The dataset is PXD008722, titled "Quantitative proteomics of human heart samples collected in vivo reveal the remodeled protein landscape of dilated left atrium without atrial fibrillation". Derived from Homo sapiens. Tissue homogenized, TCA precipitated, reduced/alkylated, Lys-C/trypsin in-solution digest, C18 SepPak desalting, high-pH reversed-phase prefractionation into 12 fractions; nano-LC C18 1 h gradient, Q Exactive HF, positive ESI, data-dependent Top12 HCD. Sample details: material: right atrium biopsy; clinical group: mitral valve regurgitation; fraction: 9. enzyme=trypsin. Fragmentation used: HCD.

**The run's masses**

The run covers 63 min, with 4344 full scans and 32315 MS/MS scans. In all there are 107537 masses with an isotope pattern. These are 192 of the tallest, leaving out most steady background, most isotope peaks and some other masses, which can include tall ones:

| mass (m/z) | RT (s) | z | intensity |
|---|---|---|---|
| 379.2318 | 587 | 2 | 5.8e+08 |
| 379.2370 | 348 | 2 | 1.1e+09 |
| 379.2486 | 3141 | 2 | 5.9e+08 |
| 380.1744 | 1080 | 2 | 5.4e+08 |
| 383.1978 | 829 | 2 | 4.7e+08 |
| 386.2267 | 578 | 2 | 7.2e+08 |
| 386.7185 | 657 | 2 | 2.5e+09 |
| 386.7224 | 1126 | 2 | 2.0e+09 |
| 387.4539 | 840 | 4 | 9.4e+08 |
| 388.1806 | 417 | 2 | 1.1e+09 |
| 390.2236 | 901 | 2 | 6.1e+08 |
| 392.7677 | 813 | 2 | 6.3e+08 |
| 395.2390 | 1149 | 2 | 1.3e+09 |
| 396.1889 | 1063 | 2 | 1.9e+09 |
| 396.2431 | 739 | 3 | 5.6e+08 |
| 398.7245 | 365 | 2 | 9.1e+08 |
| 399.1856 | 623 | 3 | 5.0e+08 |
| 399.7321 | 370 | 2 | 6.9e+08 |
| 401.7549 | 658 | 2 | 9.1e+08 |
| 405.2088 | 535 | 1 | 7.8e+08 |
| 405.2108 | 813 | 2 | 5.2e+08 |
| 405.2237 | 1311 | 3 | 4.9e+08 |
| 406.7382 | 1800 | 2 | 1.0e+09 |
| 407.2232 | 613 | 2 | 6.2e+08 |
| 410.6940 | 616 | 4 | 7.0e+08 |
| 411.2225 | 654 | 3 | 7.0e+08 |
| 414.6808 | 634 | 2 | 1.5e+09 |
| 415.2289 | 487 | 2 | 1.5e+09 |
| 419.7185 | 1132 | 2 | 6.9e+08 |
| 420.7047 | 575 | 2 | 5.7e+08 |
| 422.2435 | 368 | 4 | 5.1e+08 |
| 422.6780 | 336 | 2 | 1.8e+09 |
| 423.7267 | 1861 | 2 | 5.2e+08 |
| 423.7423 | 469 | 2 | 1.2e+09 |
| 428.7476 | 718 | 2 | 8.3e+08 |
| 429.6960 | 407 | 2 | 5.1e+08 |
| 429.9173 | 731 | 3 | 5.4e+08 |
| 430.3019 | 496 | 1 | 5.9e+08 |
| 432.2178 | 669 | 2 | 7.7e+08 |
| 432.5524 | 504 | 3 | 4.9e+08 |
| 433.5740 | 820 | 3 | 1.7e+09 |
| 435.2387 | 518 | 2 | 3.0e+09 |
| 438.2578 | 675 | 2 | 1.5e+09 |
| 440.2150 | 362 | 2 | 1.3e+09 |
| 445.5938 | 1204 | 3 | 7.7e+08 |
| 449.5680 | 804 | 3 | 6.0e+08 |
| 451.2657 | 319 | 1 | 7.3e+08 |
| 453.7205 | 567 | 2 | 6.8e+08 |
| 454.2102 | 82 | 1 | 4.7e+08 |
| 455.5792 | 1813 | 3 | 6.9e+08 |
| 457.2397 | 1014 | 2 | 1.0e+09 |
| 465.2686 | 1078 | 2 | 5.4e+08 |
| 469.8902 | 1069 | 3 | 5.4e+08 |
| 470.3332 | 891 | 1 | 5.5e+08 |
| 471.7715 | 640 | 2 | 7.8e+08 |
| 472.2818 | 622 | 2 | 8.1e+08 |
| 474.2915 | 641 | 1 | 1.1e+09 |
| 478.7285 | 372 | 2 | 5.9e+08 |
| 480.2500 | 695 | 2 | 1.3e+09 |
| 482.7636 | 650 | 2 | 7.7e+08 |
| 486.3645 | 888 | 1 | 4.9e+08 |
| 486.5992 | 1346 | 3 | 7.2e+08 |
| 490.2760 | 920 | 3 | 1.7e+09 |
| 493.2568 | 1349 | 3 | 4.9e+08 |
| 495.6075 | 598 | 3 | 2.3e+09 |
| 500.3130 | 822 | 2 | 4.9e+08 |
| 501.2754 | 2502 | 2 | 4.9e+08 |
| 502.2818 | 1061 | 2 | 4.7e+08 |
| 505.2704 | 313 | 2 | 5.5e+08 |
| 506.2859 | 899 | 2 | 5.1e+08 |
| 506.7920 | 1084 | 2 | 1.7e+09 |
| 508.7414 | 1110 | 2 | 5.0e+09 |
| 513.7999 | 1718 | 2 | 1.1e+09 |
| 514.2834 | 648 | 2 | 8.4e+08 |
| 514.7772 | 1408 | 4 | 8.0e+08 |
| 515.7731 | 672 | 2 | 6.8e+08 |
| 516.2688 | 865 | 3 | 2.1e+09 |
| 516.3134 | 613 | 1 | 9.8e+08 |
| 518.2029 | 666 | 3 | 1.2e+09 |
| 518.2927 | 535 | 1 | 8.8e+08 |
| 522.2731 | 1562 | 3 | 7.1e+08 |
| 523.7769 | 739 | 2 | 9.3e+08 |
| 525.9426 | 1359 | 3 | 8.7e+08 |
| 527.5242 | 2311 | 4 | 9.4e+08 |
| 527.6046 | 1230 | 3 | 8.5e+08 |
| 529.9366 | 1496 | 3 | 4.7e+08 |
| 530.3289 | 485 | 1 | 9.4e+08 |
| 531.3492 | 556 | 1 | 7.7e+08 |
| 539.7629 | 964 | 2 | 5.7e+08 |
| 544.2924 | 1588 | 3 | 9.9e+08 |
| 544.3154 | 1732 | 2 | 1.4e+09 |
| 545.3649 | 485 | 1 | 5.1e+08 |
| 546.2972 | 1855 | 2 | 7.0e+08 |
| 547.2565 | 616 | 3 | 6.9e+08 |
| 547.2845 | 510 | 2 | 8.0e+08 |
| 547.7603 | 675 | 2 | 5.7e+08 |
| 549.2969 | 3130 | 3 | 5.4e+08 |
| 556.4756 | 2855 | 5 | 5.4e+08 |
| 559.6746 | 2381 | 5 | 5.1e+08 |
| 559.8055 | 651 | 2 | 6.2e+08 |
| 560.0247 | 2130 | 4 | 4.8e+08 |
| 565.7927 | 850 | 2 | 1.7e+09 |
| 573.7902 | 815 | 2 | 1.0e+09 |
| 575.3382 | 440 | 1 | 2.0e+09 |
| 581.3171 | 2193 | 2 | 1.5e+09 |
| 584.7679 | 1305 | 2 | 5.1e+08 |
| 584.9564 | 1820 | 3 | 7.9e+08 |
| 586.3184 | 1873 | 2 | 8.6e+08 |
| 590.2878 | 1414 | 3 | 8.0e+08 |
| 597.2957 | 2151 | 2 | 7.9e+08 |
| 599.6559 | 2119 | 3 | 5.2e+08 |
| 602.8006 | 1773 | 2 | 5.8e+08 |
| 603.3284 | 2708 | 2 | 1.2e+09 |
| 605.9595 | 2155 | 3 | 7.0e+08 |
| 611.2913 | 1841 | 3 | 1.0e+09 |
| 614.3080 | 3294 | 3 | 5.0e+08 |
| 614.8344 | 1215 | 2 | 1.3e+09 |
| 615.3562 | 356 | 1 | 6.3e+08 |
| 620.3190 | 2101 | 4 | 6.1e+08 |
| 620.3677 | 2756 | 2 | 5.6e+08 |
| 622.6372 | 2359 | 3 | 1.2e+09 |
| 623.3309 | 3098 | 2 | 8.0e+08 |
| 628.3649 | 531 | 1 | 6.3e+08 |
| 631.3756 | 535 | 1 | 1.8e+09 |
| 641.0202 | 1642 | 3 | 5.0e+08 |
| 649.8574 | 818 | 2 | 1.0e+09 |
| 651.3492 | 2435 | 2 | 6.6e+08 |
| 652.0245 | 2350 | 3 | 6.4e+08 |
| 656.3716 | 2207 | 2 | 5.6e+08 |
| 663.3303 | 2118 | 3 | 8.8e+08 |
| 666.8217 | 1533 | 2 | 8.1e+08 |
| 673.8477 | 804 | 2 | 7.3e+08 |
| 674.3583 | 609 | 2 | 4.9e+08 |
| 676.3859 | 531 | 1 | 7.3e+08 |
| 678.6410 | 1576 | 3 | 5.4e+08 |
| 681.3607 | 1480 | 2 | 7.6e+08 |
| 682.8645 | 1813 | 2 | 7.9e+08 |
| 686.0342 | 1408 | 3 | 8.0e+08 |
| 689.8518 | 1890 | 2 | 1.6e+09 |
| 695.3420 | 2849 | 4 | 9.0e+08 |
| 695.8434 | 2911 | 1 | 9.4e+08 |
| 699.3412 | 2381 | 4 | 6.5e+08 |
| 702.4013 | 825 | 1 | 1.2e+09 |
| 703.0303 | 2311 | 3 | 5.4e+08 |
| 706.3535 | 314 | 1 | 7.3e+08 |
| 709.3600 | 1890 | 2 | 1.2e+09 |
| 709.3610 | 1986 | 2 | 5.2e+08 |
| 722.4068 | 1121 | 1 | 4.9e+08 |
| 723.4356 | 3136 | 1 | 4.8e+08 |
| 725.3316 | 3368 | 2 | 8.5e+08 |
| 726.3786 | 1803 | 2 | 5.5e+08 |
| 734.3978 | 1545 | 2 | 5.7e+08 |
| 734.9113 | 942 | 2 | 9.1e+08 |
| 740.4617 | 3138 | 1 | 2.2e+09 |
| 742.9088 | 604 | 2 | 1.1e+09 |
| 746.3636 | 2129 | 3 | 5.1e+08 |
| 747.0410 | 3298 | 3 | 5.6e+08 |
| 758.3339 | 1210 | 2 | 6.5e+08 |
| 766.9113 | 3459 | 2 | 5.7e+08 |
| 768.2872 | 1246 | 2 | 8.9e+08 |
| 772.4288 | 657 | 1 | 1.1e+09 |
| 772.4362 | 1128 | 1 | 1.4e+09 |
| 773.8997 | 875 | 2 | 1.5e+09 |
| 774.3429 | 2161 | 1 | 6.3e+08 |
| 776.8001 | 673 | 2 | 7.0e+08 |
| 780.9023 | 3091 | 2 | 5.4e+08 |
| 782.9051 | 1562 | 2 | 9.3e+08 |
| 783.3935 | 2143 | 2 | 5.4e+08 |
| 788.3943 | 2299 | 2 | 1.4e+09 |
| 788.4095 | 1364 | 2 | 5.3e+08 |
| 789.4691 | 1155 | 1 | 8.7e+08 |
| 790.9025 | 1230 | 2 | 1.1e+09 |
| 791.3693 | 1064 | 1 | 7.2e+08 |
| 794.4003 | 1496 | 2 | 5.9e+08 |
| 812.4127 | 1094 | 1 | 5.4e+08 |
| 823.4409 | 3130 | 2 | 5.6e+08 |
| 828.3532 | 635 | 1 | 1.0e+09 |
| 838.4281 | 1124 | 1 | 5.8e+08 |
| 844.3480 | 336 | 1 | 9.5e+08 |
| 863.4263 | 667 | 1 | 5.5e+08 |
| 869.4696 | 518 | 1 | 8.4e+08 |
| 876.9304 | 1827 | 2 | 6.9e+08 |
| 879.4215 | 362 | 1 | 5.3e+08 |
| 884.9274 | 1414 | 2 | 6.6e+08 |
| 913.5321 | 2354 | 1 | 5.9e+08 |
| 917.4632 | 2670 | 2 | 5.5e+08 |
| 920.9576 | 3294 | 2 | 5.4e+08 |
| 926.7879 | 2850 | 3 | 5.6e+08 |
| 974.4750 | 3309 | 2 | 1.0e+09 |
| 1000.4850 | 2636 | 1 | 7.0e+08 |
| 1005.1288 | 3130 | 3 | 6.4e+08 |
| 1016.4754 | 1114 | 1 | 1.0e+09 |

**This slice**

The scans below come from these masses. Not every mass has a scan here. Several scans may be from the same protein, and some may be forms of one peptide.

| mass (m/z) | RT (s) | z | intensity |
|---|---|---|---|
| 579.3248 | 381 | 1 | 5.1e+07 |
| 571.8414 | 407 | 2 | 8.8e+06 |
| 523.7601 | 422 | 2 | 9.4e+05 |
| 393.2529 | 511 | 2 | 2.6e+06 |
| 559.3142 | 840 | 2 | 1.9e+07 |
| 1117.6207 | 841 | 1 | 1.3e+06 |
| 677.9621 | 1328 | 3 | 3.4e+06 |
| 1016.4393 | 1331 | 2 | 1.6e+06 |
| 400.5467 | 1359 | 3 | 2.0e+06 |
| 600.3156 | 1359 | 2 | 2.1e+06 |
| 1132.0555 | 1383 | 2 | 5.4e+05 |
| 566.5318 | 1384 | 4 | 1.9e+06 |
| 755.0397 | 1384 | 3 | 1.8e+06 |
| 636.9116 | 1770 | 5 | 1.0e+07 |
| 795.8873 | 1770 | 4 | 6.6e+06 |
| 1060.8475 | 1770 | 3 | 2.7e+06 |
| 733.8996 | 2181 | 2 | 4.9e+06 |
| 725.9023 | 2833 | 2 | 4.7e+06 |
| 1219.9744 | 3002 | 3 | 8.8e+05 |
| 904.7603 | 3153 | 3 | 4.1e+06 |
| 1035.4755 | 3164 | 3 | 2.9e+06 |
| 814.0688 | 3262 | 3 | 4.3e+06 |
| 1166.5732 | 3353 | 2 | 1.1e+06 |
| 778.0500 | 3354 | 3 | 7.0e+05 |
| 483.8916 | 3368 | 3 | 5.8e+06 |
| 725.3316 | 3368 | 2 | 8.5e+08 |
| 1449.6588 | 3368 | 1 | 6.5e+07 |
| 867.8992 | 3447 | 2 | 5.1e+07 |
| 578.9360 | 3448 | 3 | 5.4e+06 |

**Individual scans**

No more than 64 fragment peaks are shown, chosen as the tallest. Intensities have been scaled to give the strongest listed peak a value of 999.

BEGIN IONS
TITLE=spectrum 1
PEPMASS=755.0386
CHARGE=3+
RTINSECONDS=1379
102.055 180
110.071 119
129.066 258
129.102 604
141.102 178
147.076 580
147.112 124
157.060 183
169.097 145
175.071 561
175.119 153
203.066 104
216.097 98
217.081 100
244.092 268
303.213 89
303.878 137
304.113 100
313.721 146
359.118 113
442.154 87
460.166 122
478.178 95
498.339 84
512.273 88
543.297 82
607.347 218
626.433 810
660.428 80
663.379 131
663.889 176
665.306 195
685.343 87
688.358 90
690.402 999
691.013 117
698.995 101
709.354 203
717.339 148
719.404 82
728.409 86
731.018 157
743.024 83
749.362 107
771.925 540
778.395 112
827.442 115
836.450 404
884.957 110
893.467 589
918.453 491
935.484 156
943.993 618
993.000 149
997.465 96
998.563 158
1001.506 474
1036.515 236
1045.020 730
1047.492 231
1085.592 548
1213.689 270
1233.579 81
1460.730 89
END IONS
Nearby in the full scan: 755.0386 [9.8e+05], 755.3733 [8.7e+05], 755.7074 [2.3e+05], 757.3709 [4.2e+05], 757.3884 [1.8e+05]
Assignments:
m/z 147.112: y1 +K
m/z 303.213: y2 +R
m/z 626.433: y5 +PLL
m/z 313.721: y5²⁺
m/z 998.563: y8 +NEE
m/z 1085.592: y9 +S
m/z 543.297: y9²⁺
m/z 1213.689: y10 +K
m/z 607.347: y10²⁺
m/z 663.889: y11²⁺ +I
m/z 728.409: y12²⁺ +E
m/z 771.925: y13²⁺ +S
m/z 836.450: y14²⁺ +E
m/z 893.467: y15²⁺ +N
m/z 943.993: y16²⁺ +T
m/z 1001.506: y17²⁺ +D
m/z 1045.020: y18²⁺ +S
m/z 175.071: b2 +SS
m/z 478.178: b5 +SDT
m/z 129.102: y1-H2O
m/z 719.404: y12-H2O²⁺
m/z 827.442: y14-H2O²⁺
m/z 884.957: y15-NH3²⁺
m/z 935.484: y16-NH3²⁺
m/z 993.000: y17-NH3²⁺
m/z 1036.515: y18-NH3²⁺
m/z 157.060: b2-H2O
m/z 244.092: b3-H2O
m/z 359.118: b4-H2O
m/z 460.166: b5-H2O
m/z 147.076: a2
m/z 749.362: precursor-NH3³⁺
m/z 203.066: int(SD)
m/z 216.097: int(TN)
m/z 217.081: int(DT)
m/z 304.113: int(SDT)
m/z 102.055: imm E
Putative IDs:
1. SSSDTNESEIKSNEEPLLRK [99%]
From: Ribonucleoside-diphosphate reductase subunit M2 B (RRM2B, Q7LG56)

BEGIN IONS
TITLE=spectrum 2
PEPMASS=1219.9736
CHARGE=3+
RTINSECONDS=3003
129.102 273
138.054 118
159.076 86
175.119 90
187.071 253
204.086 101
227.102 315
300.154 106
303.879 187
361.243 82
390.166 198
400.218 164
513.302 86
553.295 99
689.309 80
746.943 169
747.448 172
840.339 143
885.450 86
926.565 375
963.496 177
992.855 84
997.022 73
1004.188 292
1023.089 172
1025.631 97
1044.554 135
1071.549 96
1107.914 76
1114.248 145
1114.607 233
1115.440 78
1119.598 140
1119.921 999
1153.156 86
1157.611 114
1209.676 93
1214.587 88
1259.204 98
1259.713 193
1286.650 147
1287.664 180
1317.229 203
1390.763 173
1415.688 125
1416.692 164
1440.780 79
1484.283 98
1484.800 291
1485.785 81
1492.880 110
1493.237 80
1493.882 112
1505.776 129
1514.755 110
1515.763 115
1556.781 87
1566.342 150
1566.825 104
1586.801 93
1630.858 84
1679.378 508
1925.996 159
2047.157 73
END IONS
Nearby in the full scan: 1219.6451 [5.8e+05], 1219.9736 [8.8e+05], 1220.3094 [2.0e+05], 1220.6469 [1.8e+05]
Assignments:
m/z 926.565: y8
m/z 1025.631: y9 +V
m/z 1492.880: y13
m/z 746.943: y13²⁺
m/z 1023.089: y18²⁺
m/z 1209.676: y21²⁺ +NMK
m/z 1259.204: y22²⁺ +V
m/z 1440.780: y25²⁺ +TFD
m/z 187.071: b2 +DA
m/z 300.154: b3 +L
m/z 689.309: b6 +PEY
m/z 129.102: y1-H2O
m/z 159.076: a2
m/z 747.448: y13²⁺+i
m/z 1259.713: y22²⁺+i
m/z 1493.882: y13+i
Putative IDs:
1. DALPEYSTFDVNMKPVVQEPNQKVPVNELKVK selected as M+2 [70%]
2. DALPEYSTFDVN(+0.98)MKPVVQEPNQKVPVNELKVK selected as M+1 [20%]
From: Large ribosomal subunit protein bL19m (MRPL19, P49406)

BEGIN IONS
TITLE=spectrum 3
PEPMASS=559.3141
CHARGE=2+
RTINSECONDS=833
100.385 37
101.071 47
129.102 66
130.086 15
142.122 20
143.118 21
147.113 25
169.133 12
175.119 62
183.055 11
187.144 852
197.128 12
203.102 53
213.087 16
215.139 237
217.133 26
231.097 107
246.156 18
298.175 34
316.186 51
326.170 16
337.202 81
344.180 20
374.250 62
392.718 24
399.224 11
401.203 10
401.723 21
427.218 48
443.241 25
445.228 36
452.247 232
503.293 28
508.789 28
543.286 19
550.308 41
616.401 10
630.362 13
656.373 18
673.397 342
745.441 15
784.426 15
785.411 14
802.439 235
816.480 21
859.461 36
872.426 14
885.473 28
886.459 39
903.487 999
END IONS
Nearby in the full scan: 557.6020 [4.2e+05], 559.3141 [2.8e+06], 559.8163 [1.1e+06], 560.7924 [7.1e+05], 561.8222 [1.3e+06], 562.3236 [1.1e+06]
Assignments:
m/z 175.119: y1 +R
m/z 246.156: y2 +A
m/z 374.250: y3 +K
m/z 503.293: y4 +E
m/z 673.397: y6 +LG
m/z 337.202: y6²⁺
m/z 802.439: y7 +E
m/z 401.723: y7²⁺
m/z 903.487: y8 +T
m/z 452.247: y8²⁺
m/z 508.789: y9²⁺ +I
m/z 215.139: b2 +TI
m/z 316.186: b3 +T
m/z 445.228: b4 +E
m/z 543.286: y5-NH3
m/z 656.373: y6-NH3
m/z 784.426: y7-H2O
m/z 785.411: y7-NH3
m/z 392.718: y7-H2O²⁺
m/z 885.473: y8-H2O
m/z 886.459: y8-NH3
m/z 443.241: y8-H2O²⁺
m/z 197.128: b2-H2O
m/z 298.175: b3-H2O
m/z 427.218: b4-H2O
m/z 187.144: a2
m/z 550.308: precursor-H2O²⁺
m/z 203.102: int(TE-CO)
m/z 213.087: int(TE-H2O)
m/z 231.097: int(TE)
m/z 326.170: int(ITE-H2O)
m/z 344.180: int(ITE)
m/z 401.203: int(TELG)
Putative IDs:
1. TITELGEKAR [99%]
From: Dihydrolipoyllysine-residue succinyltransferase component of 2-oxoglutarate dehydrogenase complex, mitochondrial (DLST, P36957)

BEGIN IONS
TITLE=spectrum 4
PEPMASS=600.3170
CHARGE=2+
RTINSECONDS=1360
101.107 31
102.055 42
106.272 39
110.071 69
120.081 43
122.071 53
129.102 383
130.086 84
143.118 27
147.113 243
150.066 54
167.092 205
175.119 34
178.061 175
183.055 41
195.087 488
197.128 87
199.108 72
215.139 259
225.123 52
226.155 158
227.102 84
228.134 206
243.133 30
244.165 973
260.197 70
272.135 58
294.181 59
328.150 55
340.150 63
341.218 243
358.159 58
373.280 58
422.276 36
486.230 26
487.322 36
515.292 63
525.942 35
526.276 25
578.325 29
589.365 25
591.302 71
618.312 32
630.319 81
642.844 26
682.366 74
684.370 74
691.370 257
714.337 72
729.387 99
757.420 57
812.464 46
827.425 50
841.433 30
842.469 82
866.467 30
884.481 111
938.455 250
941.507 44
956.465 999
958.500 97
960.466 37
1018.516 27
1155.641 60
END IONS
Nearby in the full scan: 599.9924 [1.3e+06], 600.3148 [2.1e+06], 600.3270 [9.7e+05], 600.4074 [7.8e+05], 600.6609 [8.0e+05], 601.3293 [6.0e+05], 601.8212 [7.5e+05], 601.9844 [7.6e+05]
Assignments:
m/z 147.113: y1 +K
m/z 244.165: y2 +P
m/z 515.292: y4 +RD
m/z 630.319: y5 +N(+0.98)
m/z 729.387: y6 +V
m/z 842.469: y7 +L
m/z 243.133: b2 +EI
m/z 358.159: b3 +D
m/z 841.433: b7
m/z 956.465: b8 +D
m/z 129.102: y1-H2O
m/z 130.086: y1-NH3
m/z 226.155: y2-H2O
m/z 225.123: b2-H2O
m/z 340.150: b3-H2O
m/z 938.455: b8-H2O
m/z 102.055: a1
m/z 215.139: a2
m/z 272.135: int(N(+0.98)R)
m/z 486.230: int(VN(+0.98)RD)
m/z 101.107: imm K
Putative IDs:
1. EIDLVN(+0.98)RDPK [90%]
From: Caveolin-1 (CAV1, Q03135) (or a close relative)

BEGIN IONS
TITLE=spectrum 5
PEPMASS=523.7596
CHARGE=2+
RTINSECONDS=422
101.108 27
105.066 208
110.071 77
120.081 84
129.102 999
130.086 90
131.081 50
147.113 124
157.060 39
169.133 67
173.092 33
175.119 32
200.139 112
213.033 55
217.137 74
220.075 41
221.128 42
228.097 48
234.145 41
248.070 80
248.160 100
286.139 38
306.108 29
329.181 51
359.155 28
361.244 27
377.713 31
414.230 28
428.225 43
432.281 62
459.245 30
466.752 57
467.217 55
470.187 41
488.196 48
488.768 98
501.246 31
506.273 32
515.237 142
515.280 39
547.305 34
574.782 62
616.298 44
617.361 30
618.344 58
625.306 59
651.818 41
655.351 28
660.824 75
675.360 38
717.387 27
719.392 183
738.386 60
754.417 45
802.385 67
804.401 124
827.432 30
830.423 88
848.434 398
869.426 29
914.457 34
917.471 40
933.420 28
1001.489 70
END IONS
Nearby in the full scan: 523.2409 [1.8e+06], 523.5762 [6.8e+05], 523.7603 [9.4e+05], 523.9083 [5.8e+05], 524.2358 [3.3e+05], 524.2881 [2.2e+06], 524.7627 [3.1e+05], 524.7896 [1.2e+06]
Assignments:
m/z 147.113: y1 +K
m/z 234.145: y2 +S
m/z 428.225: y4 +HG
m/z 655.351: y6 +QV
m/z 802.385: y7 +M(+15.99)
m/z 933.420: y8 +M
m/z 467.217: y8²⁺
m/z 129.102: y1-H2O
m/z 130.086: y1-NH3
m/z 738.386: y7-CH4SO
m/z 869.426: y8-CH4SO
m/z 217.137: a2
m/z 101.108: imm K
m/z 110.071: imm H
Putative IDs:
1. IMM(+15.99)QVHGSK [99%]
From: Mitochondrial adenyl nucleotide antiporter SLC25A24 (SLC25A24, Q6NUK1)

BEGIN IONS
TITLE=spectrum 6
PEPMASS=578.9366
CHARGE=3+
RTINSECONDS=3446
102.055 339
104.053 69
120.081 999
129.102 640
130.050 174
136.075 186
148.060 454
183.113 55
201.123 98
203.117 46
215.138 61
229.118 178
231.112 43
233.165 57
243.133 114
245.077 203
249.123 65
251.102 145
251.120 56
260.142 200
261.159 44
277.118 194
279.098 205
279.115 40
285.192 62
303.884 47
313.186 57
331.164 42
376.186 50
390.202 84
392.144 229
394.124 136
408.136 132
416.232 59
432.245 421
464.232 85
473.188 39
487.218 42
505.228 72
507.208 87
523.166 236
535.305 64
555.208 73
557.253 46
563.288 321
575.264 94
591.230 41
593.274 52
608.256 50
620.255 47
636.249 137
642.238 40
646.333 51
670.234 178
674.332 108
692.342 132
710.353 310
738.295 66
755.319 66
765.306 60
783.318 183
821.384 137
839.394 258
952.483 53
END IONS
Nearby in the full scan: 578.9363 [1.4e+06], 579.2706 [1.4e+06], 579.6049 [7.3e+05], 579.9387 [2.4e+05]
Assignments:
m/z 148.060: y1 +E
m/z 432.245: y4 +KGV
m/z 563.288: y5 +M
m/z 710.353: y6 +F
m/z 839.394: y7 +E
m/z 952.483: y8 +L
m/z 229.118: b2 +ID
m/z 507.208: b4 +YD
m/z 636.249: b5 +E
m/z 783.318: b6 +F
m/z 130.050: y1-H2O
m/z 692.342: y6-H2O
m/z 821.384: y7-H2O
m/z 765.306: b6-H2O
m/z 201.123: a2
m/z 608.256: a5
m/z 755.319: a6
m/z 215.138: int(LE-CO)
m/z 233.165: int(FL-CO)
m/z 243.133: int(LE)
m/z 245.077: int(DE)
m/z 249.123: int(EF-CO)
m/z 251.102: int(DY-CO)
m/z 251.120: int(FM-CO)
m/z 260.142: int(MK)
m/z 261.159: int(FL)
m/z 277.118: int(EF)
m/z 279.098: int(DY)
m/z 279.115: int(FM)
m/z 285.192: int(KGV)
m/z 390.202: int(EFL)
m/z 392.144: int(DEF)
m/z 394.124: int(DYD)
m/z 408.136: int(YDE)
m/z 416.232: int(MKGV)
m/z 464.232: int(FMKG)
m/z 505.228: int(DEFL)
m/z 523.166: int(DYDE)
m/z 555.208: int(YDEF)
m/z 102.055: imm E
m/z 104.053: imm M
m/z 120.081: imm F
m/z 136.075: imm Y
Putative IDs:
1. IDYDEFLEFMKGVE [99%]
From: Troponin C, slow skeletal and cardiac muscles (TNNC1, P63316)

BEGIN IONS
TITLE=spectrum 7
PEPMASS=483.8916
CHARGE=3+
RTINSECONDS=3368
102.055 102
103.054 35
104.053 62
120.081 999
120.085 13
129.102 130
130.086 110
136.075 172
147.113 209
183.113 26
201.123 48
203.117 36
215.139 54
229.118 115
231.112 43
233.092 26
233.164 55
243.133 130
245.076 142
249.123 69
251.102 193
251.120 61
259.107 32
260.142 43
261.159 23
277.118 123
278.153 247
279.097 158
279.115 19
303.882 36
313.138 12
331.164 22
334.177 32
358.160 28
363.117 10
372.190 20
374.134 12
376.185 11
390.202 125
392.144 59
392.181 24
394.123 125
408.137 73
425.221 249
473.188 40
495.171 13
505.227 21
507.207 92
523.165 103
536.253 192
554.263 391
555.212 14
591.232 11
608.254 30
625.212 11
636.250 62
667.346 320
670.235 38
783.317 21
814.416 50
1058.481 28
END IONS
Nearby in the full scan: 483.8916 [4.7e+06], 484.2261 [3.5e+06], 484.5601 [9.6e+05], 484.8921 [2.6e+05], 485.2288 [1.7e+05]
Against scan 6, the neutral mass is about 285.13 Da lighter. Recurring here: scan 6's b2, b4, b5 and b6. Moved by the same mass: scan 6's y4 to 147.113 (y1 here), y5 to 278.153 (y2 here), y6 to 425.221 (y3 here), y7 to 554.263 (y4 here), y8 to 667.346 (y5 here).
Assignments:
m/z 147.113: y1 +K
m/z 278.153: y2 +M
m/z 425.221: y3 +F
m/z 554.263: y4 +E
m/z 667.346: y5 +L
m/z 334.177: y5²⁺
m/z 814.416: y6 +F
m/z 1058.481: y8 +DE
m/z 229.118: b2 +ID
m/z 392.181: b3 +Y
m/z 507.207: b4 +D
m/z 636.250: b5 +E
m/z 783.317: b6 +F
m/z 129.102: y1-H2O
m/z 130.086: y1-NH3
m/z 260.142: y2-H2O
m/z 536.253: y4-H2O
m/z 201.123: a2
m/z 608.254: a5
m/z 215.139: int(LE-CO)
m/z 233.164: int(FL-CO)
m/z 243.133: int(LE)
m/z 245.076: int(DE)
m/z 249.123: int(EF-CO)
m/z 251.102: int(DY-CO)
m/z 251.120: int(FM-CO)
m/z 259.107: int(EF-H2O)
m/z 261.159: int(FL)
m/z 277.118: int(EF)
m/z 279.097: int(DY)
m/z 279.115: int(FM)
m/z 372.190: int(EFL-H2O)
m/z 374.134: int(DEF-H2O)
m/z 390.202: int(EFL)
m/z 392.144: int(DEF)
m/z 394.123: int(DYD)
m/z 408.137: int(YDE)
m/z 505.227: int(DEFL)
m/z 523.165: int(DYDE)
m/z 102.055: imm E
m/z 104.053: imm M
m/z 120.081: imm F
m/z 136.075: imm Y
Putative IDs:
1. IDYDEFLEFMK [99%]
From: Troponin C, slow skeletal and cardiac muscles (TNNC1, P63316)

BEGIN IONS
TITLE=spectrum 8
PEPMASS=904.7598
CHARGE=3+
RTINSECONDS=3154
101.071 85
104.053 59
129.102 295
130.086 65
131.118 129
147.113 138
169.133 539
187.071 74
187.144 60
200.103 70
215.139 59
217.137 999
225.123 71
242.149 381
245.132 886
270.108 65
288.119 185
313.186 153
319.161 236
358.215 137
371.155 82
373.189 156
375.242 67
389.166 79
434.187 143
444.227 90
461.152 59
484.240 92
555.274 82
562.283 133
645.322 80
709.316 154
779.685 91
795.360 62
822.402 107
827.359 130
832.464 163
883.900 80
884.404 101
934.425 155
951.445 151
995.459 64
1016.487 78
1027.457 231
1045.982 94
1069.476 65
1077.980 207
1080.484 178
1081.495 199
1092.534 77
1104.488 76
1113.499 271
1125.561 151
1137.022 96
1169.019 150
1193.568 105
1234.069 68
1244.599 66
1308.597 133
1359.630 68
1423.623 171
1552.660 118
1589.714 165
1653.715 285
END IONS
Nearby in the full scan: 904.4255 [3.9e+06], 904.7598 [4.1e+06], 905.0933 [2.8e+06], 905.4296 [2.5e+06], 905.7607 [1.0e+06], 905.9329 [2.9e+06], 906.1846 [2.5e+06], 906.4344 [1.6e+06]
Assignments:
m/z 147.113: y1 +K
m/z 319.161: y3 +GD
m/z 434.187: y4 +D
m/z 562.283: y5 +K
m/z 709.316: y6 +M(+15.99)
m/z 822.402: y7 +L
m/z 951.445: y8 +E
m/z 1080.484: y9 +E
m/z 1193.568: y10 +I
m/z 1308.597: y11 +D
m/z 1423.623: y12 +D
m/z 1552.660: y13 +E
m/z 1653.715: y14 +T
m/z 827.359: y14²⁺
m/z 883.900: y15²⁺ +I
m/z 934.425: y16²⁺ +T
m/z 1027.457: y18²⁺ +GE
m/z 1077.980: y19²⁺ +T
m/z 1113.499: y20²⁺ +A
m/z 1234.069: y22²⁺ +LQ
m/z 245.132: b2 +IM
m/z 358.215: b3 +L
m/z 129.102: y1-H2O
m/z 130.086: y1-NH3
m/z 645.322: y6-CH4SO
m/z 1016.487: y9-CH4SO
m/z 1244.599: y11-CH4SO
m/z 1359.630: y12-CH4SO
m/z 1589.714: y14-CH4SO
m/z 795.360: y14-CH4SO²⁺
m/z 995.459: y18-CH4SO²⁺
m/z 1045.982: y19-CH4SO²⁺
m/z 1069.476: y19-NH3²⁺
m/z 1081.495: y20-CH4SO²⁺
m/z 1104.488: y20-H2O²⁺
m/z 1169.019: y21-NH3²⁺
m/z 217.137: a2
m/z 187.071: int(GE)
m/z 187.144: int(TI-CO)
m/z 200.103: int(QA)
m/z 215.139: int(TI)
m/z 242.149: int(LQ)
m/z 270.108: int(TGE-H2O)
m/z 288.119: int(TGE)
m/z 313.186: int(LQA)
m/z 373.189: int(MLQ)
m/z 389.166: int(TGET)
m/z 444.227: int(MLQA)
m/z 461.152: int(TEDD)
m/z 101.071: imm Q
m/z 104.053: imm M
m/z 884.404: y15²⁺+i
Putative IDs:
1. IMLQATGETITEDDIEELM(+15.99)KDGDK selected as M+1 [99%]
From: Troponin C, slow skeletal and cardiac muscles (TNNC1, P63316)

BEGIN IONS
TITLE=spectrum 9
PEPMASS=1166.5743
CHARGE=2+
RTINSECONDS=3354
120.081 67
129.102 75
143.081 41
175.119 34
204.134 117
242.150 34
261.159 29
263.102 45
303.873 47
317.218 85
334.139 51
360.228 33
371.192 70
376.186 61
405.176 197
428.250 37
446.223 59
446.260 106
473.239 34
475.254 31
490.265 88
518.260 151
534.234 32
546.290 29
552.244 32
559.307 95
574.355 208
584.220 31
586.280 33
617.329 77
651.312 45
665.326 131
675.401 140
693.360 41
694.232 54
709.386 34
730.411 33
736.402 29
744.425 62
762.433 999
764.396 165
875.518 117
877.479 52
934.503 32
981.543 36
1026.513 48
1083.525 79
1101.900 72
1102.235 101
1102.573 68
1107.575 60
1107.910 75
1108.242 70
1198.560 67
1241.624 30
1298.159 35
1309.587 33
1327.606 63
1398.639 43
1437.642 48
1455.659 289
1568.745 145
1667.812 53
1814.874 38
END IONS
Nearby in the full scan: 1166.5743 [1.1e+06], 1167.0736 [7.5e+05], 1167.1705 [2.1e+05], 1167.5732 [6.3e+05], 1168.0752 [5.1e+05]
Assignments:
m/z 204.134: y2 +GK
m/z 317.218: y3 +L
m/z 446.260: y4 +E
m/z 574.355: y5 +K
m/z 675.401: y6 +T
m/z 762.433: y7 +S
m/z 875.518: y8 +I
m/z 1026.513: y9 +C(+47.98)
m/z 1083.525: y10 +G
m/z 1198.560: y11 +D
m/z 1327.606: y12 +E
m/z 1398.639: y13 +A
m/z 1455.659: y14 +G
m/z 1568.745: y15 +L
m/z 1667.812: y16 +V
m/z 1814.874: y17 +F
m/z 143.081: b2 +AA
m/z 405.176: b4 +FD
m/z 518.260: b5 +I
m/z 665.326: b6 +F
m/z 764.396: b7 +V
m/z 877.479: b8 +L
m/z 934.503: b9 +G
m/z 129.102: y1-H2O
m/z 428.250: y4-H2O
m/z 744.425: y7-H2O
m/z 1309.587: y12-H2O
m/z 1437.642: y14-H2O
m/z 490.265: a5
m/z 736.402: a7
m/z 242.150: int(LGA)
m/z 261.159: int(IF)
m/z 263.102: int(FD)
m/z 334.139: int(AFD)
m/z 360.228: int(IFV)
m/z 371.192: int(LGAE)
m/z 376.186: int(FDI)
m/z 446.223: int(STKE)
m/z 475.254: int(DIFV)
m/z 120.081: imm F
Putative IDs:
1. AAFDIFVLGAEDGC(+47.98)ISTKELGK [90%]
From: Troponin C, slow skeletal and cardiac muscles (TNNC1, P63316)

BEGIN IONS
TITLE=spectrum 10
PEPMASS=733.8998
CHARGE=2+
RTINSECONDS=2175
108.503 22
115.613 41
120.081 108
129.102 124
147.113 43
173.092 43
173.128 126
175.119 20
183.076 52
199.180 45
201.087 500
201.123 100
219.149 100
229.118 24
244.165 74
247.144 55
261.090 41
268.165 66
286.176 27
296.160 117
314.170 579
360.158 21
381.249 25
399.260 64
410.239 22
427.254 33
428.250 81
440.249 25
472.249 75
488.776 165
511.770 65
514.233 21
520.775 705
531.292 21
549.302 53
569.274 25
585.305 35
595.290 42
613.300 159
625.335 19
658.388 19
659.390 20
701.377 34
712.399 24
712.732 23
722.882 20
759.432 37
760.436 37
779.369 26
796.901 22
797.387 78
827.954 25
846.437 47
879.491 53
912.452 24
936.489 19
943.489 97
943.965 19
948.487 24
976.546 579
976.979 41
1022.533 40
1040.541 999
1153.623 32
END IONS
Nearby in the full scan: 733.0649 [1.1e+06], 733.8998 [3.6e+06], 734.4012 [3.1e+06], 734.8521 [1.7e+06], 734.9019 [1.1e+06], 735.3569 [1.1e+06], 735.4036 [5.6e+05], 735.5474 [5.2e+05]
Assignments:
m/z 147.113: y1 +K
m/z 244.165: y2 +P
m/z 428.250: y4 +PS
m/z 846.437: y8
m/z 943.489: y9 +P
m/z 472.249: y9²⁺
m/z 1040.541: y10 +P
m/z 520.775: y10²⁺
m/z 1153.623: y11 +I
m/z 201.087: b2 +EA
m/z 314.170: b3 +L
m/z 427.254: b4 +I
m/z 129.102: y1-H2O
m/z 410.239: y4-H2O
m/z 879.491: y9-CH4SO
m/z 440.249: y9-CH4SO²⁺
m/z 976.546: y10-CH4SO
m/z 1022.533: y10-H2O
m/z 488.776: y10-CH4SO²⁺
m/z 511.770: y10-H2O²⁺
m/z 183.076: b2-H2O
m/z 296.160: b3-H2O
m/z 173.092: a2
m/z 286.176: a3
m/z 399.260: a4
m/z 173.128: int(TV-CO)
m/z 201.123: int(TV)
m/z 514.233: int(PPAM(+15.99)T)
m/z 613.300: int(PPAM(+15.99)TV)
Putative IDs:
1. EALIPPAM(+15.99)TVPSPK [99%]
From: Nascent polypeptide-associated complex subunit alpha, muscle-specific form (NACA, E9PAV3)

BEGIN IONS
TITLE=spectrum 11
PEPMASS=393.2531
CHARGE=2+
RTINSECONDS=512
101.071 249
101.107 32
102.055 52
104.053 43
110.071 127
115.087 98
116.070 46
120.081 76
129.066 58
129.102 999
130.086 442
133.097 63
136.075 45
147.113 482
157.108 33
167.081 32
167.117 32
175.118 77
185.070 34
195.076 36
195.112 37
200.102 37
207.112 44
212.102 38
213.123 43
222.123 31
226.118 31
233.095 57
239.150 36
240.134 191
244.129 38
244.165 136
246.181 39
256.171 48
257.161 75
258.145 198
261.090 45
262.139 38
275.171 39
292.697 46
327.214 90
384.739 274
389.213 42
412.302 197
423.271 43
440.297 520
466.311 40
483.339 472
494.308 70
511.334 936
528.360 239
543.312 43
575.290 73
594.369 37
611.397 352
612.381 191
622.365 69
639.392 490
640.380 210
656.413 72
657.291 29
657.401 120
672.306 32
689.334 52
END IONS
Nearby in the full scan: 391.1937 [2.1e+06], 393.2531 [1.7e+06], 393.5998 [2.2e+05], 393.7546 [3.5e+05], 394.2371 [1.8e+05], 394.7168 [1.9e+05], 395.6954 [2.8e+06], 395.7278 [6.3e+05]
Assignments:
m/z 147.113: y1 +K
m/z 275.171: y2 +Q
m/z 327.214: b3 +RLG
m/z 440.297: b4 +L
m/z 511.334: b5 +A
m/z 256.171: b5²⁺
m/z 639.392: b6 +Q
m/z 129.102: y1-H2O
m/z 130.086: y1-NH3
m/z 257.161: y2-H2O
m/z 258.145: y2-NH3
m/z 423.271: b4-NH3
m/z 494.308: b5-NH3
m/z 622.365: b6-NH3
m/z 412.302: a4
m/z 483.339: a5
m/z 611.397: a6
m/z 384.739: precursor-NH3²⁺
m/z 200.102: int(AQ)
m/z 101.071: imm Q
m/z 101.107: imm K
Putative IDs:
1. RLGLAQK [98%]
From: N-alpha-acetyltransferase 10 (NAA10, P41227) (or a close relative)

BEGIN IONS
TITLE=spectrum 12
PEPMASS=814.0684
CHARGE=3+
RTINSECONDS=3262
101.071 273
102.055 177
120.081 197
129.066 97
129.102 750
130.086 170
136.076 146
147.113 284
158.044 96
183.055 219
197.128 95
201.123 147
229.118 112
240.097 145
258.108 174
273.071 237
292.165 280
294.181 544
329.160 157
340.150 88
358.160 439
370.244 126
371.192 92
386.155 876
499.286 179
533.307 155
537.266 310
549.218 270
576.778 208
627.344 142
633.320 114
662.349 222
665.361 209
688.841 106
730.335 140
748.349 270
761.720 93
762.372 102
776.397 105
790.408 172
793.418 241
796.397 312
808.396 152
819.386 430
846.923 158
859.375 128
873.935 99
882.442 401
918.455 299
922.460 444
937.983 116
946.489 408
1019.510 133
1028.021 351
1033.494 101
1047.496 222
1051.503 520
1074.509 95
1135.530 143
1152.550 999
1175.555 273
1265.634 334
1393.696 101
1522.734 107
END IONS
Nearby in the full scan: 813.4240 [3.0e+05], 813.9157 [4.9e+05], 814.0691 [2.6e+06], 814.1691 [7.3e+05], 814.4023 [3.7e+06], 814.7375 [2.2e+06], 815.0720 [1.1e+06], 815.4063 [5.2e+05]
Assignments:
m/z 147.113: y1 +K
m/z 294.181: y2 +F
m/z 537.266: y4 +NE
m/z 665.361: y5 +K
m/z 793.418: y6 +Q
m/z 922.460: y7 +E
m/z 1051.503: y8 +E
m/z 1152.550: y9 +T
m/z 576.778: y9²⁺
m/z 1265.634: y10 +L
m/z 633.320: y10²⁺
m/z 1393.696: y11 +Q
m/z 1522.734: y12 +E
m/z 846.923: y14²⁺ +AV
m/z 882.442: y15²⁺ +A
m/z 946.489: y16²⁺ +K
m/z 1028.021: y17²⁺ +Y
m/z 761.720: y19³⁺ +DI
m/z 158.044: b1 +(+42.01)-D
m/z 273.071: b2 +D
m/z 386.155: b3 +I
m/z 549.218: b4 +Y
m/z 748.349: b6 +KA
m/z 819.386: b7 +A
m/z 918.455: b8 +V
m/z 1047.496: b9 +E
m/z 1175.555: b10 +Q
m/z 129.102: y1-H2O
m/z 130.086: y1-NH3
m/z 776.397: y6-NH3
m/z 1033.494: y8-H2O
m/z 1135.530: y9-NH3
m/z 688.841: y11-NH3²⁺
m/z 873.935: y15-NH3²⁺
m/z 937.983: y16-NH3²⁺
m/z 1019.510: y17-NH3²⁺
m/z 730.335: b6-H2O
m/z 358.160: a3
m/z 808.396: precursor-NH3³⁺
m/z 201.123: int(DI-CO)
m/z 229.118: int(DI)
m/z 240.097: int(EQ-H2O)
m/z 258.108: int(EQ)
m/z 292.165: int(YK)
m/z 370.244: int(KAAV)
m/z 371.192: int(EQL)
m/z 101.071: imm Q
m/z 102.055: imm E
m/z 120.081: imm F
m/z 136.076: imm Y
Putative IDs:
1. (+42.01)-DDIYKAAVEQLTEEQKNEFK [99%]
From: Troponin C, slow skeletal and cardiac muscles (TNNC1, P63316)

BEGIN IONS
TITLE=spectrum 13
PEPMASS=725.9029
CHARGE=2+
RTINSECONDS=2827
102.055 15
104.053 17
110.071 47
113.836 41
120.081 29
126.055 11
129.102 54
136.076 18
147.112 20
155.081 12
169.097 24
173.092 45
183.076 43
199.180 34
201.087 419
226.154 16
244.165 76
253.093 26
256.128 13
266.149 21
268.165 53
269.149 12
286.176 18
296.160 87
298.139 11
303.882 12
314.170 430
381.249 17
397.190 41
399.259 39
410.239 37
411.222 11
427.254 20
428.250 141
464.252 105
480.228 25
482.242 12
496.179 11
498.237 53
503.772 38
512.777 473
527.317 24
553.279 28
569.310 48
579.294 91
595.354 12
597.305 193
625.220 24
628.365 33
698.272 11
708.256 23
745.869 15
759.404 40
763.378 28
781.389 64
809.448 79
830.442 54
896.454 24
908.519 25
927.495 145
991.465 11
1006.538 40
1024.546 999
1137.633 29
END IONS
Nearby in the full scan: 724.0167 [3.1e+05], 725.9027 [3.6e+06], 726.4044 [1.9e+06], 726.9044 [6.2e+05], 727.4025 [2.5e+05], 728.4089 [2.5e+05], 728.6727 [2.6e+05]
Compared with scan 10, the neutral mass is about 15.99 Da lighter. Shared peaks include scan 10's b2, b3, b4, y1, y2 and y4. Moved by the same mass, divided by the ion's charge: scan 10's y8 to 830.442, y9 to 927.495, y9²⁺ to 464.252, y10 to 1024.546, y10²⁺ to 512.777.
Assignments:
m/z 147.112: y1 +K
m/z 244.165: y2 +P
m/z 428.250: y4 +PS
m/z 527.317: y5 +V
m/z 628.365: y6 +T
m/z 759.404: y7 +M
m/z 830.442: y8 +A
m/z 927.495: y9 +P
m/z 464.252: y9²⁺
m/z 1024.546: y10 +P
m/z 512.777: y10²⁺
m/z 1137.633: y11 +I
m/z 201.087: b2 +EA
m/z 314.170: b3 +L
m/z 427.254: b4 +I
m/z 129.102: y1-H2O
m/z 226.154: y2-H2O
m/z 410.239: y4-H2O
m/z 411.222: y4-NH3
m/z 1006.538: y10-H2O
m/z 503.772: y10-H2O²⁺
m/z 183.076: b2-H2O
m/z 296.160: b3-H2O
m/z 102.055: a1
m/z 173.092: a2
m/z 286.176: a3
m/z 399.259: a4
m/z 169.097: int(PA)
m/z 266.149: int(PPA)
m/z 397.190: int(PPAM)
m/z 498.237: int(PPAMT)
m/z 597.305: int(PPAMTV)
m/z 104.053: imm M
Putative IDs:
1. EALIPPAMTVPSPK [99%]
From: Nascent polypeptide-associated complex subunit alpha, muscle-specific form (NACA, E9PAV3)

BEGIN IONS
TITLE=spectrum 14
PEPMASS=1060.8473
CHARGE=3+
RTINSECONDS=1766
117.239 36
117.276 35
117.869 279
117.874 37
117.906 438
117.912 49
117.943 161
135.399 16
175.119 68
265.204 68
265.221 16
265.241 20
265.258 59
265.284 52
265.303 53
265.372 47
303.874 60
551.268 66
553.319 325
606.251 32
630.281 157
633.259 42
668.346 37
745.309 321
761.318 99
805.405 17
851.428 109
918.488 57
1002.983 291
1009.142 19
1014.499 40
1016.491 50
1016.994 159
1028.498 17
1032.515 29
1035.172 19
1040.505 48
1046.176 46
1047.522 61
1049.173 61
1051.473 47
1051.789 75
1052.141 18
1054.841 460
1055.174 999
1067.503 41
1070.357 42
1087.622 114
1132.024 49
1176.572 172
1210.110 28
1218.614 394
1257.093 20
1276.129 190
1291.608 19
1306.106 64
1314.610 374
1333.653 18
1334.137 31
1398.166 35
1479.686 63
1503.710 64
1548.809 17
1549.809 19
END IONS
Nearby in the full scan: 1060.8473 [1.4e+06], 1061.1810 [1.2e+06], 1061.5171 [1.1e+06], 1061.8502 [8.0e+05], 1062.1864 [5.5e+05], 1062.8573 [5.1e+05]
Assignments:
m/z 175.119: y1 +R
m/z 553.319: y4 +LHQ
m/z 668.346: y5 +D
m/z 805.405: y6 +H
m/z 918.488: y7 +I
m/z 1047.522: y8 +E
m/z 1176.572: y9 +E
m/z 1291.608: y10 +D
m/z 1479.686: y12 +TS
m/z 1040.505: y17²⁺
m/z 1218.614: y20²⁺ +SIR
m/z 1276.129: y21²⁺ +D
m/z 1333.653: y22²⁺ +D
m/z 1398.166: y23²⁺ +E
m/z 630.281: b6
m/z 745.309: b7 +D
m/z 551.268: b10²⁺ +SIR
m/z 851.428: b15²⁺
m/z 1002.983: b18²⁺ +TSD
m/z 1067.503: b19²⁺ +E
m/z 1132.024: b20²⁺ +E
m/z 1257.093: b22²⁺ +IH
m/z 1314.610: b23²⁺ +D
m/z 1503.710: b26²⁺ +LHQ
m/z 1210.110: y20-NH3²⁺
m/z 1306.106: b23-NH3²⁺
m/z 1054.841: precursor-H2O³⁺
m/z 1055.174: precursor-NH3³⁺
Putative IDs:
1. SAAREDDSIRPFKVETSDEEIHDLHQR [99%]
From: Epoxide hydrolase 1 (EPHX1, P07099)

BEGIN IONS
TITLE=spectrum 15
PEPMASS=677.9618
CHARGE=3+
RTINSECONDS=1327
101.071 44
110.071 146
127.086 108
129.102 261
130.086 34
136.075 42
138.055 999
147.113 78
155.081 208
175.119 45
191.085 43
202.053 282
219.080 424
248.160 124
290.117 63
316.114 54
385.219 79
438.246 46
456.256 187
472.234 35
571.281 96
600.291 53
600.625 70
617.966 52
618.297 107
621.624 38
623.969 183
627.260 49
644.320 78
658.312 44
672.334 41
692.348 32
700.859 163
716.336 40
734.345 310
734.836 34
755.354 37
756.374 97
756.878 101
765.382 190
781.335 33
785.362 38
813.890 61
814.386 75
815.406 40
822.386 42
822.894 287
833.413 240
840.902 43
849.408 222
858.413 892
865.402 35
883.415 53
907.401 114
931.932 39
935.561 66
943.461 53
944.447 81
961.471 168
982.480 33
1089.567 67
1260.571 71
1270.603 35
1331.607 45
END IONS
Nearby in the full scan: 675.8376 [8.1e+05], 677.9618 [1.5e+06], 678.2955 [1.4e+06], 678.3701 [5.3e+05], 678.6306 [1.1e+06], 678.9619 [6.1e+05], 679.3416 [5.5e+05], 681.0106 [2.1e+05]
Assignments:
m/z 147.113: y1 +K
m/z 248.160: y2 +T
m/z 385.219: y3 +H
m/z 456.256: y4 +A
m/z 571.281: y5 +D
m/z 734.345: y6 +Y
m/z 833.413: y7 +V
m/z 961.471: y8 +Q
m/z 1089.567: y9 +K
m/z 907.401: y15²⁺
m/z 219.080: b2 +AM(+15.99)
m/z 290.117: b3 +A
m/z 129.102: y1-H2O
m/z 130.086: y1-NH3
m/z 438.246: y4-H2O
m/z 716.336: y6-H2O
m/z 815.406: y7-H2O
m/z 943.461: y8-H2O
m/z 944.447: y8-NH3
m/z 472.234: y8-H2O²⁺
m/z 644.320: y11-H3PO4²⁺
m/z 700.859: y12-H3PO4²⁺
m/z 765.382: y13-H3PO4²⁺
m/z 822.894: y14-H3PO4²⁺
m/z 858.413: y15-H3PO4²⁺
m/z 931.932: y16-H3PO4²⁺
m/z 155.081: b2-CH4SO
m/z 191.085: a2
m/z 316.114: int(ADE)
m/z 101.071: imm Q
m/z 110.071: imm H
m/z 136.075: imm Y
Putative IDs:
1. AM(+15.99)ADELS(+79.97)EKQVYDAHTK [98%]
From: Caveolin-1 (CAV1, Q03135)

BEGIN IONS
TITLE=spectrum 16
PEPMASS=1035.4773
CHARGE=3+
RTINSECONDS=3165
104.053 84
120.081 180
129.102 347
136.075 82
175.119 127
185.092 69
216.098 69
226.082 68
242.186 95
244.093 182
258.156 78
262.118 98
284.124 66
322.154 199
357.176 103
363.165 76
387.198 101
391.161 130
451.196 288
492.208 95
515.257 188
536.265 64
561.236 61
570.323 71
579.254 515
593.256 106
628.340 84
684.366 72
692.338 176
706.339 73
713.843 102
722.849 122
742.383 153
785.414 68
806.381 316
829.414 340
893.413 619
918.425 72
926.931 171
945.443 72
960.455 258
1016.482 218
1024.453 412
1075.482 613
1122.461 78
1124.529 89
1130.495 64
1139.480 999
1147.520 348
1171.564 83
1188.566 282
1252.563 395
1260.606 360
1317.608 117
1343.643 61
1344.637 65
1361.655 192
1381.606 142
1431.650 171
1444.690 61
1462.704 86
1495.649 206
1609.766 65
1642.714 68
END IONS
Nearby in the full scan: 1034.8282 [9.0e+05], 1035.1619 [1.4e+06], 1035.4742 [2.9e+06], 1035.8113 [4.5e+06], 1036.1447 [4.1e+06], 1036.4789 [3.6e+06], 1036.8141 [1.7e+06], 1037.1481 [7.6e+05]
Assignments:
m/z 175.119: y1 +R
m/z 322.154: y2 +M(+15.99)
m/z 451.196: y3 +E
m/z 579.254: y4 +Q
m/z 692.338: y5 +I
m/z 806.381: y6 +N
m/z 893.413: y7 +S
m/z 1024.453: y8 +M
m/z 1139.480: y9 +D
m/z 1252.563: y10 +I
m/z 1381.606: y11 +E
m/z 1495.649: y12 +N
m/z 1642.714: y13 +F
m/z 242.186: b2 +LK
m/z 570.323: b5 +EAQ
m/z 684.366: b6 +N
m/z 785.414: b7 +T
m/z 945.443: b8 +C(+57.02)
m/z 1016.482: b9 +A
m/z 1147.520: b10 +M
m/z 1260.606: b11 +L
m/z 1361.655: b12 +T
m/z 1462.704: b13 +T
m/z 1609.766: b14 +F
m/z 926.931: b16²⁺ +NE
m/z 258.156: y2-CH4SO
m/z 387.198: y3-CH4SO
m/z 515.257: y4-CH4SO
m/z 628.340: y5-CH4SO
m/z 742.383: y6-CH4SO
m/z 829.414: y7-CH4SO
m/z 960.455: y8-CH4SO
m/z 1075.482: y9-CH4SO
m/z 1122.461: y9-NH3
m/z 1188.566: y10-CH4SO
m/z 1317.608: y11-CH4SO
m/z 1431.650: y12-CH4SO
m/z 1130.495: b10-NH3
m/z 1343.643: b12-H2O
m/z 1344.637: b12-NH3
m/z 1444.690: b13-H2O
m/z 722.849: b13-H2O²⁺
m/z 918.425: b16-NH3²⁺
m/z 216.098: int(NT)
m/z 226.082: int(NE-H2O)
m/z 244.093: int(NE)
m/z 262.118: int(FN)
m/z 357.176: int(NEI)
m/z 363.165: int(TFN)
m/z 391.161: int(FNE)
m/z 492.208: int(TFNE)
m/z 104.053: imm M
m/z 120.081: imm F
Putative IDs:
1. LKEAQNTC(+57.02)AMLTTFNEIDMSNIQEM(+15.99)R [98%]
From: Dihydrolipoyllysine-residue succinyltransferase component of 2-oxoglutarate dehydrogenase complex, mitochondrial (DLST, P36957)

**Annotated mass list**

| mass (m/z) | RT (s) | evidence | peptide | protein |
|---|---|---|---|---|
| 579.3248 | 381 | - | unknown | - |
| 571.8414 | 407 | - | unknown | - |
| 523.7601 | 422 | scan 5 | IMM(+15.99)QVHGSK | SLC25A24 |
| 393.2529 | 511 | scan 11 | RLGLAQK | NAA10 (or a close relative) |
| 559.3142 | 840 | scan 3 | TITELGEKAR | DLST |
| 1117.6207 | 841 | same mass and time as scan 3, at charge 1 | TITELGEKAR | DLST |
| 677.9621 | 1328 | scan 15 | AM(+15.99)ADELS(+79.97)EKQVYDAHTK | CAV1 |
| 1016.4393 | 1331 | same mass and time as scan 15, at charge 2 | AM(+15.99)ADELS(+79.97)EKQVYDAHTK | CAV1 |
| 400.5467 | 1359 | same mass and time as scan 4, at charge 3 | EIDLVN(+0.98)RDPK | CAV1 (or a close relative) |
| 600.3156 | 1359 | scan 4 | EIDLVN(+0.98)RDPK | CAV1 (or a close relative) |
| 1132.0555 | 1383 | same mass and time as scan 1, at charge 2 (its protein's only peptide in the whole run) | SSSDTNESEIKSNEEPLLRK | RRM2B (rests on one peptide) |
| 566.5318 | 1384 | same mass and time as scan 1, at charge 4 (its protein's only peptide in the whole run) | SSSDTNESEIKSNEEPLLRK | RRM2B (rests on one peptide) |
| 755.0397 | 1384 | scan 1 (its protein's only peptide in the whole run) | SSSDTNESEIKSNEEPLLRK | RRM2B (rests on one peptide) |
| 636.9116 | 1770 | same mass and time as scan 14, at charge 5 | SAAREDDSIRPFKVETSDEEIHDLHQR | EPHX1 |
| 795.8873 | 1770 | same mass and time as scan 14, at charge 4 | SAAREDDSIRPFKVETSDEEIHDLHQR | EPHX1 |
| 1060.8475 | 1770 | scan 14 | SAAREDDSIRPFKVETSDEEIHDLHQR | EPHX1 |
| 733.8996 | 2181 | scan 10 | EALIPPAM(+15.99)TVPSPK | NACA |
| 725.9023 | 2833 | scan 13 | EALIPPAMTVPSPK | NACA |
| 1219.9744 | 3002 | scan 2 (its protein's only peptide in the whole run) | DALPEYSTFDVNMKPVVQEPNQKVPVNELKVK selected as M+2 (uncertain) | MRPL19 (rests on one peptide) |
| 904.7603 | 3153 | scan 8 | IMLQATGETITEDDIEELM(+15.99)KDGDK selected as M+1 | TNNC1 |
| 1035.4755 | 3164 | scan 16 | LKEAQNTC(+57.02)AMLTTFNEIDMSNIQEM(+15.99)R | DLST |
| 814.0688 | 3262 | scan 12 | (+42.01)-DDIYKAAVEQLTEEQKNEFK | TNNC1 |
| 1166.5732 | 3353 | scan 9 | AAFDIFVLGAEDGC(+47.98)ISTKELGK | TNNC1 |
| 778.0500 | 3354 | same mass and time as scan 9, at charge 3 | AAFDIFVLGAEDGC(+47.98)ISTKELGK | TNNC1 |
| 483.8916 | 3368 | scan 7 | IDYDEFLEFMK | TNNC1 |
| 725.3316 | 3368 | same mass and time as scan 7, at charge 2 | IDYDEFLEFMK | TNNC1 |
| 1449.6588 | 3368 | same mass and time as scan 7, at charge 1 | IDYDEFLEFMK | TNNC1 |
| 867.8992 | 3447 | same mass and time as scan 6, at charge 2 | IDYDEFLEFMKGVE | TNNC1 |
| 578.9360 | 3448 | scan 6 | IDYDEFLEFMKGVE | TNNC1 |

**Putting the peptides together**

- Scans 3 and 16: 2 peptides of Dihydrolipoyllysine-residue succinyltransferase component of 2-oxoglutarate dehydrogenase complex, mitochondrial (DLST, P36957). These scans cover residues 238-263 and 346-355 of its 453 residues.
- Scans 4 and 15: 2 peptides of Caveolin-1 (CAV1, Q03135). These scans cover residues 31-57 of its 178 residues. 1 of the peptides could also come from a close relative.
- Scans 6, 7, 8, 9 and 12: 5 peptides of Troponin C, slow skeletal and cardiac muscles (TNNC1, P63316). These scans cover residues 2-43, 119-142 and 148-161 of its 161 residues.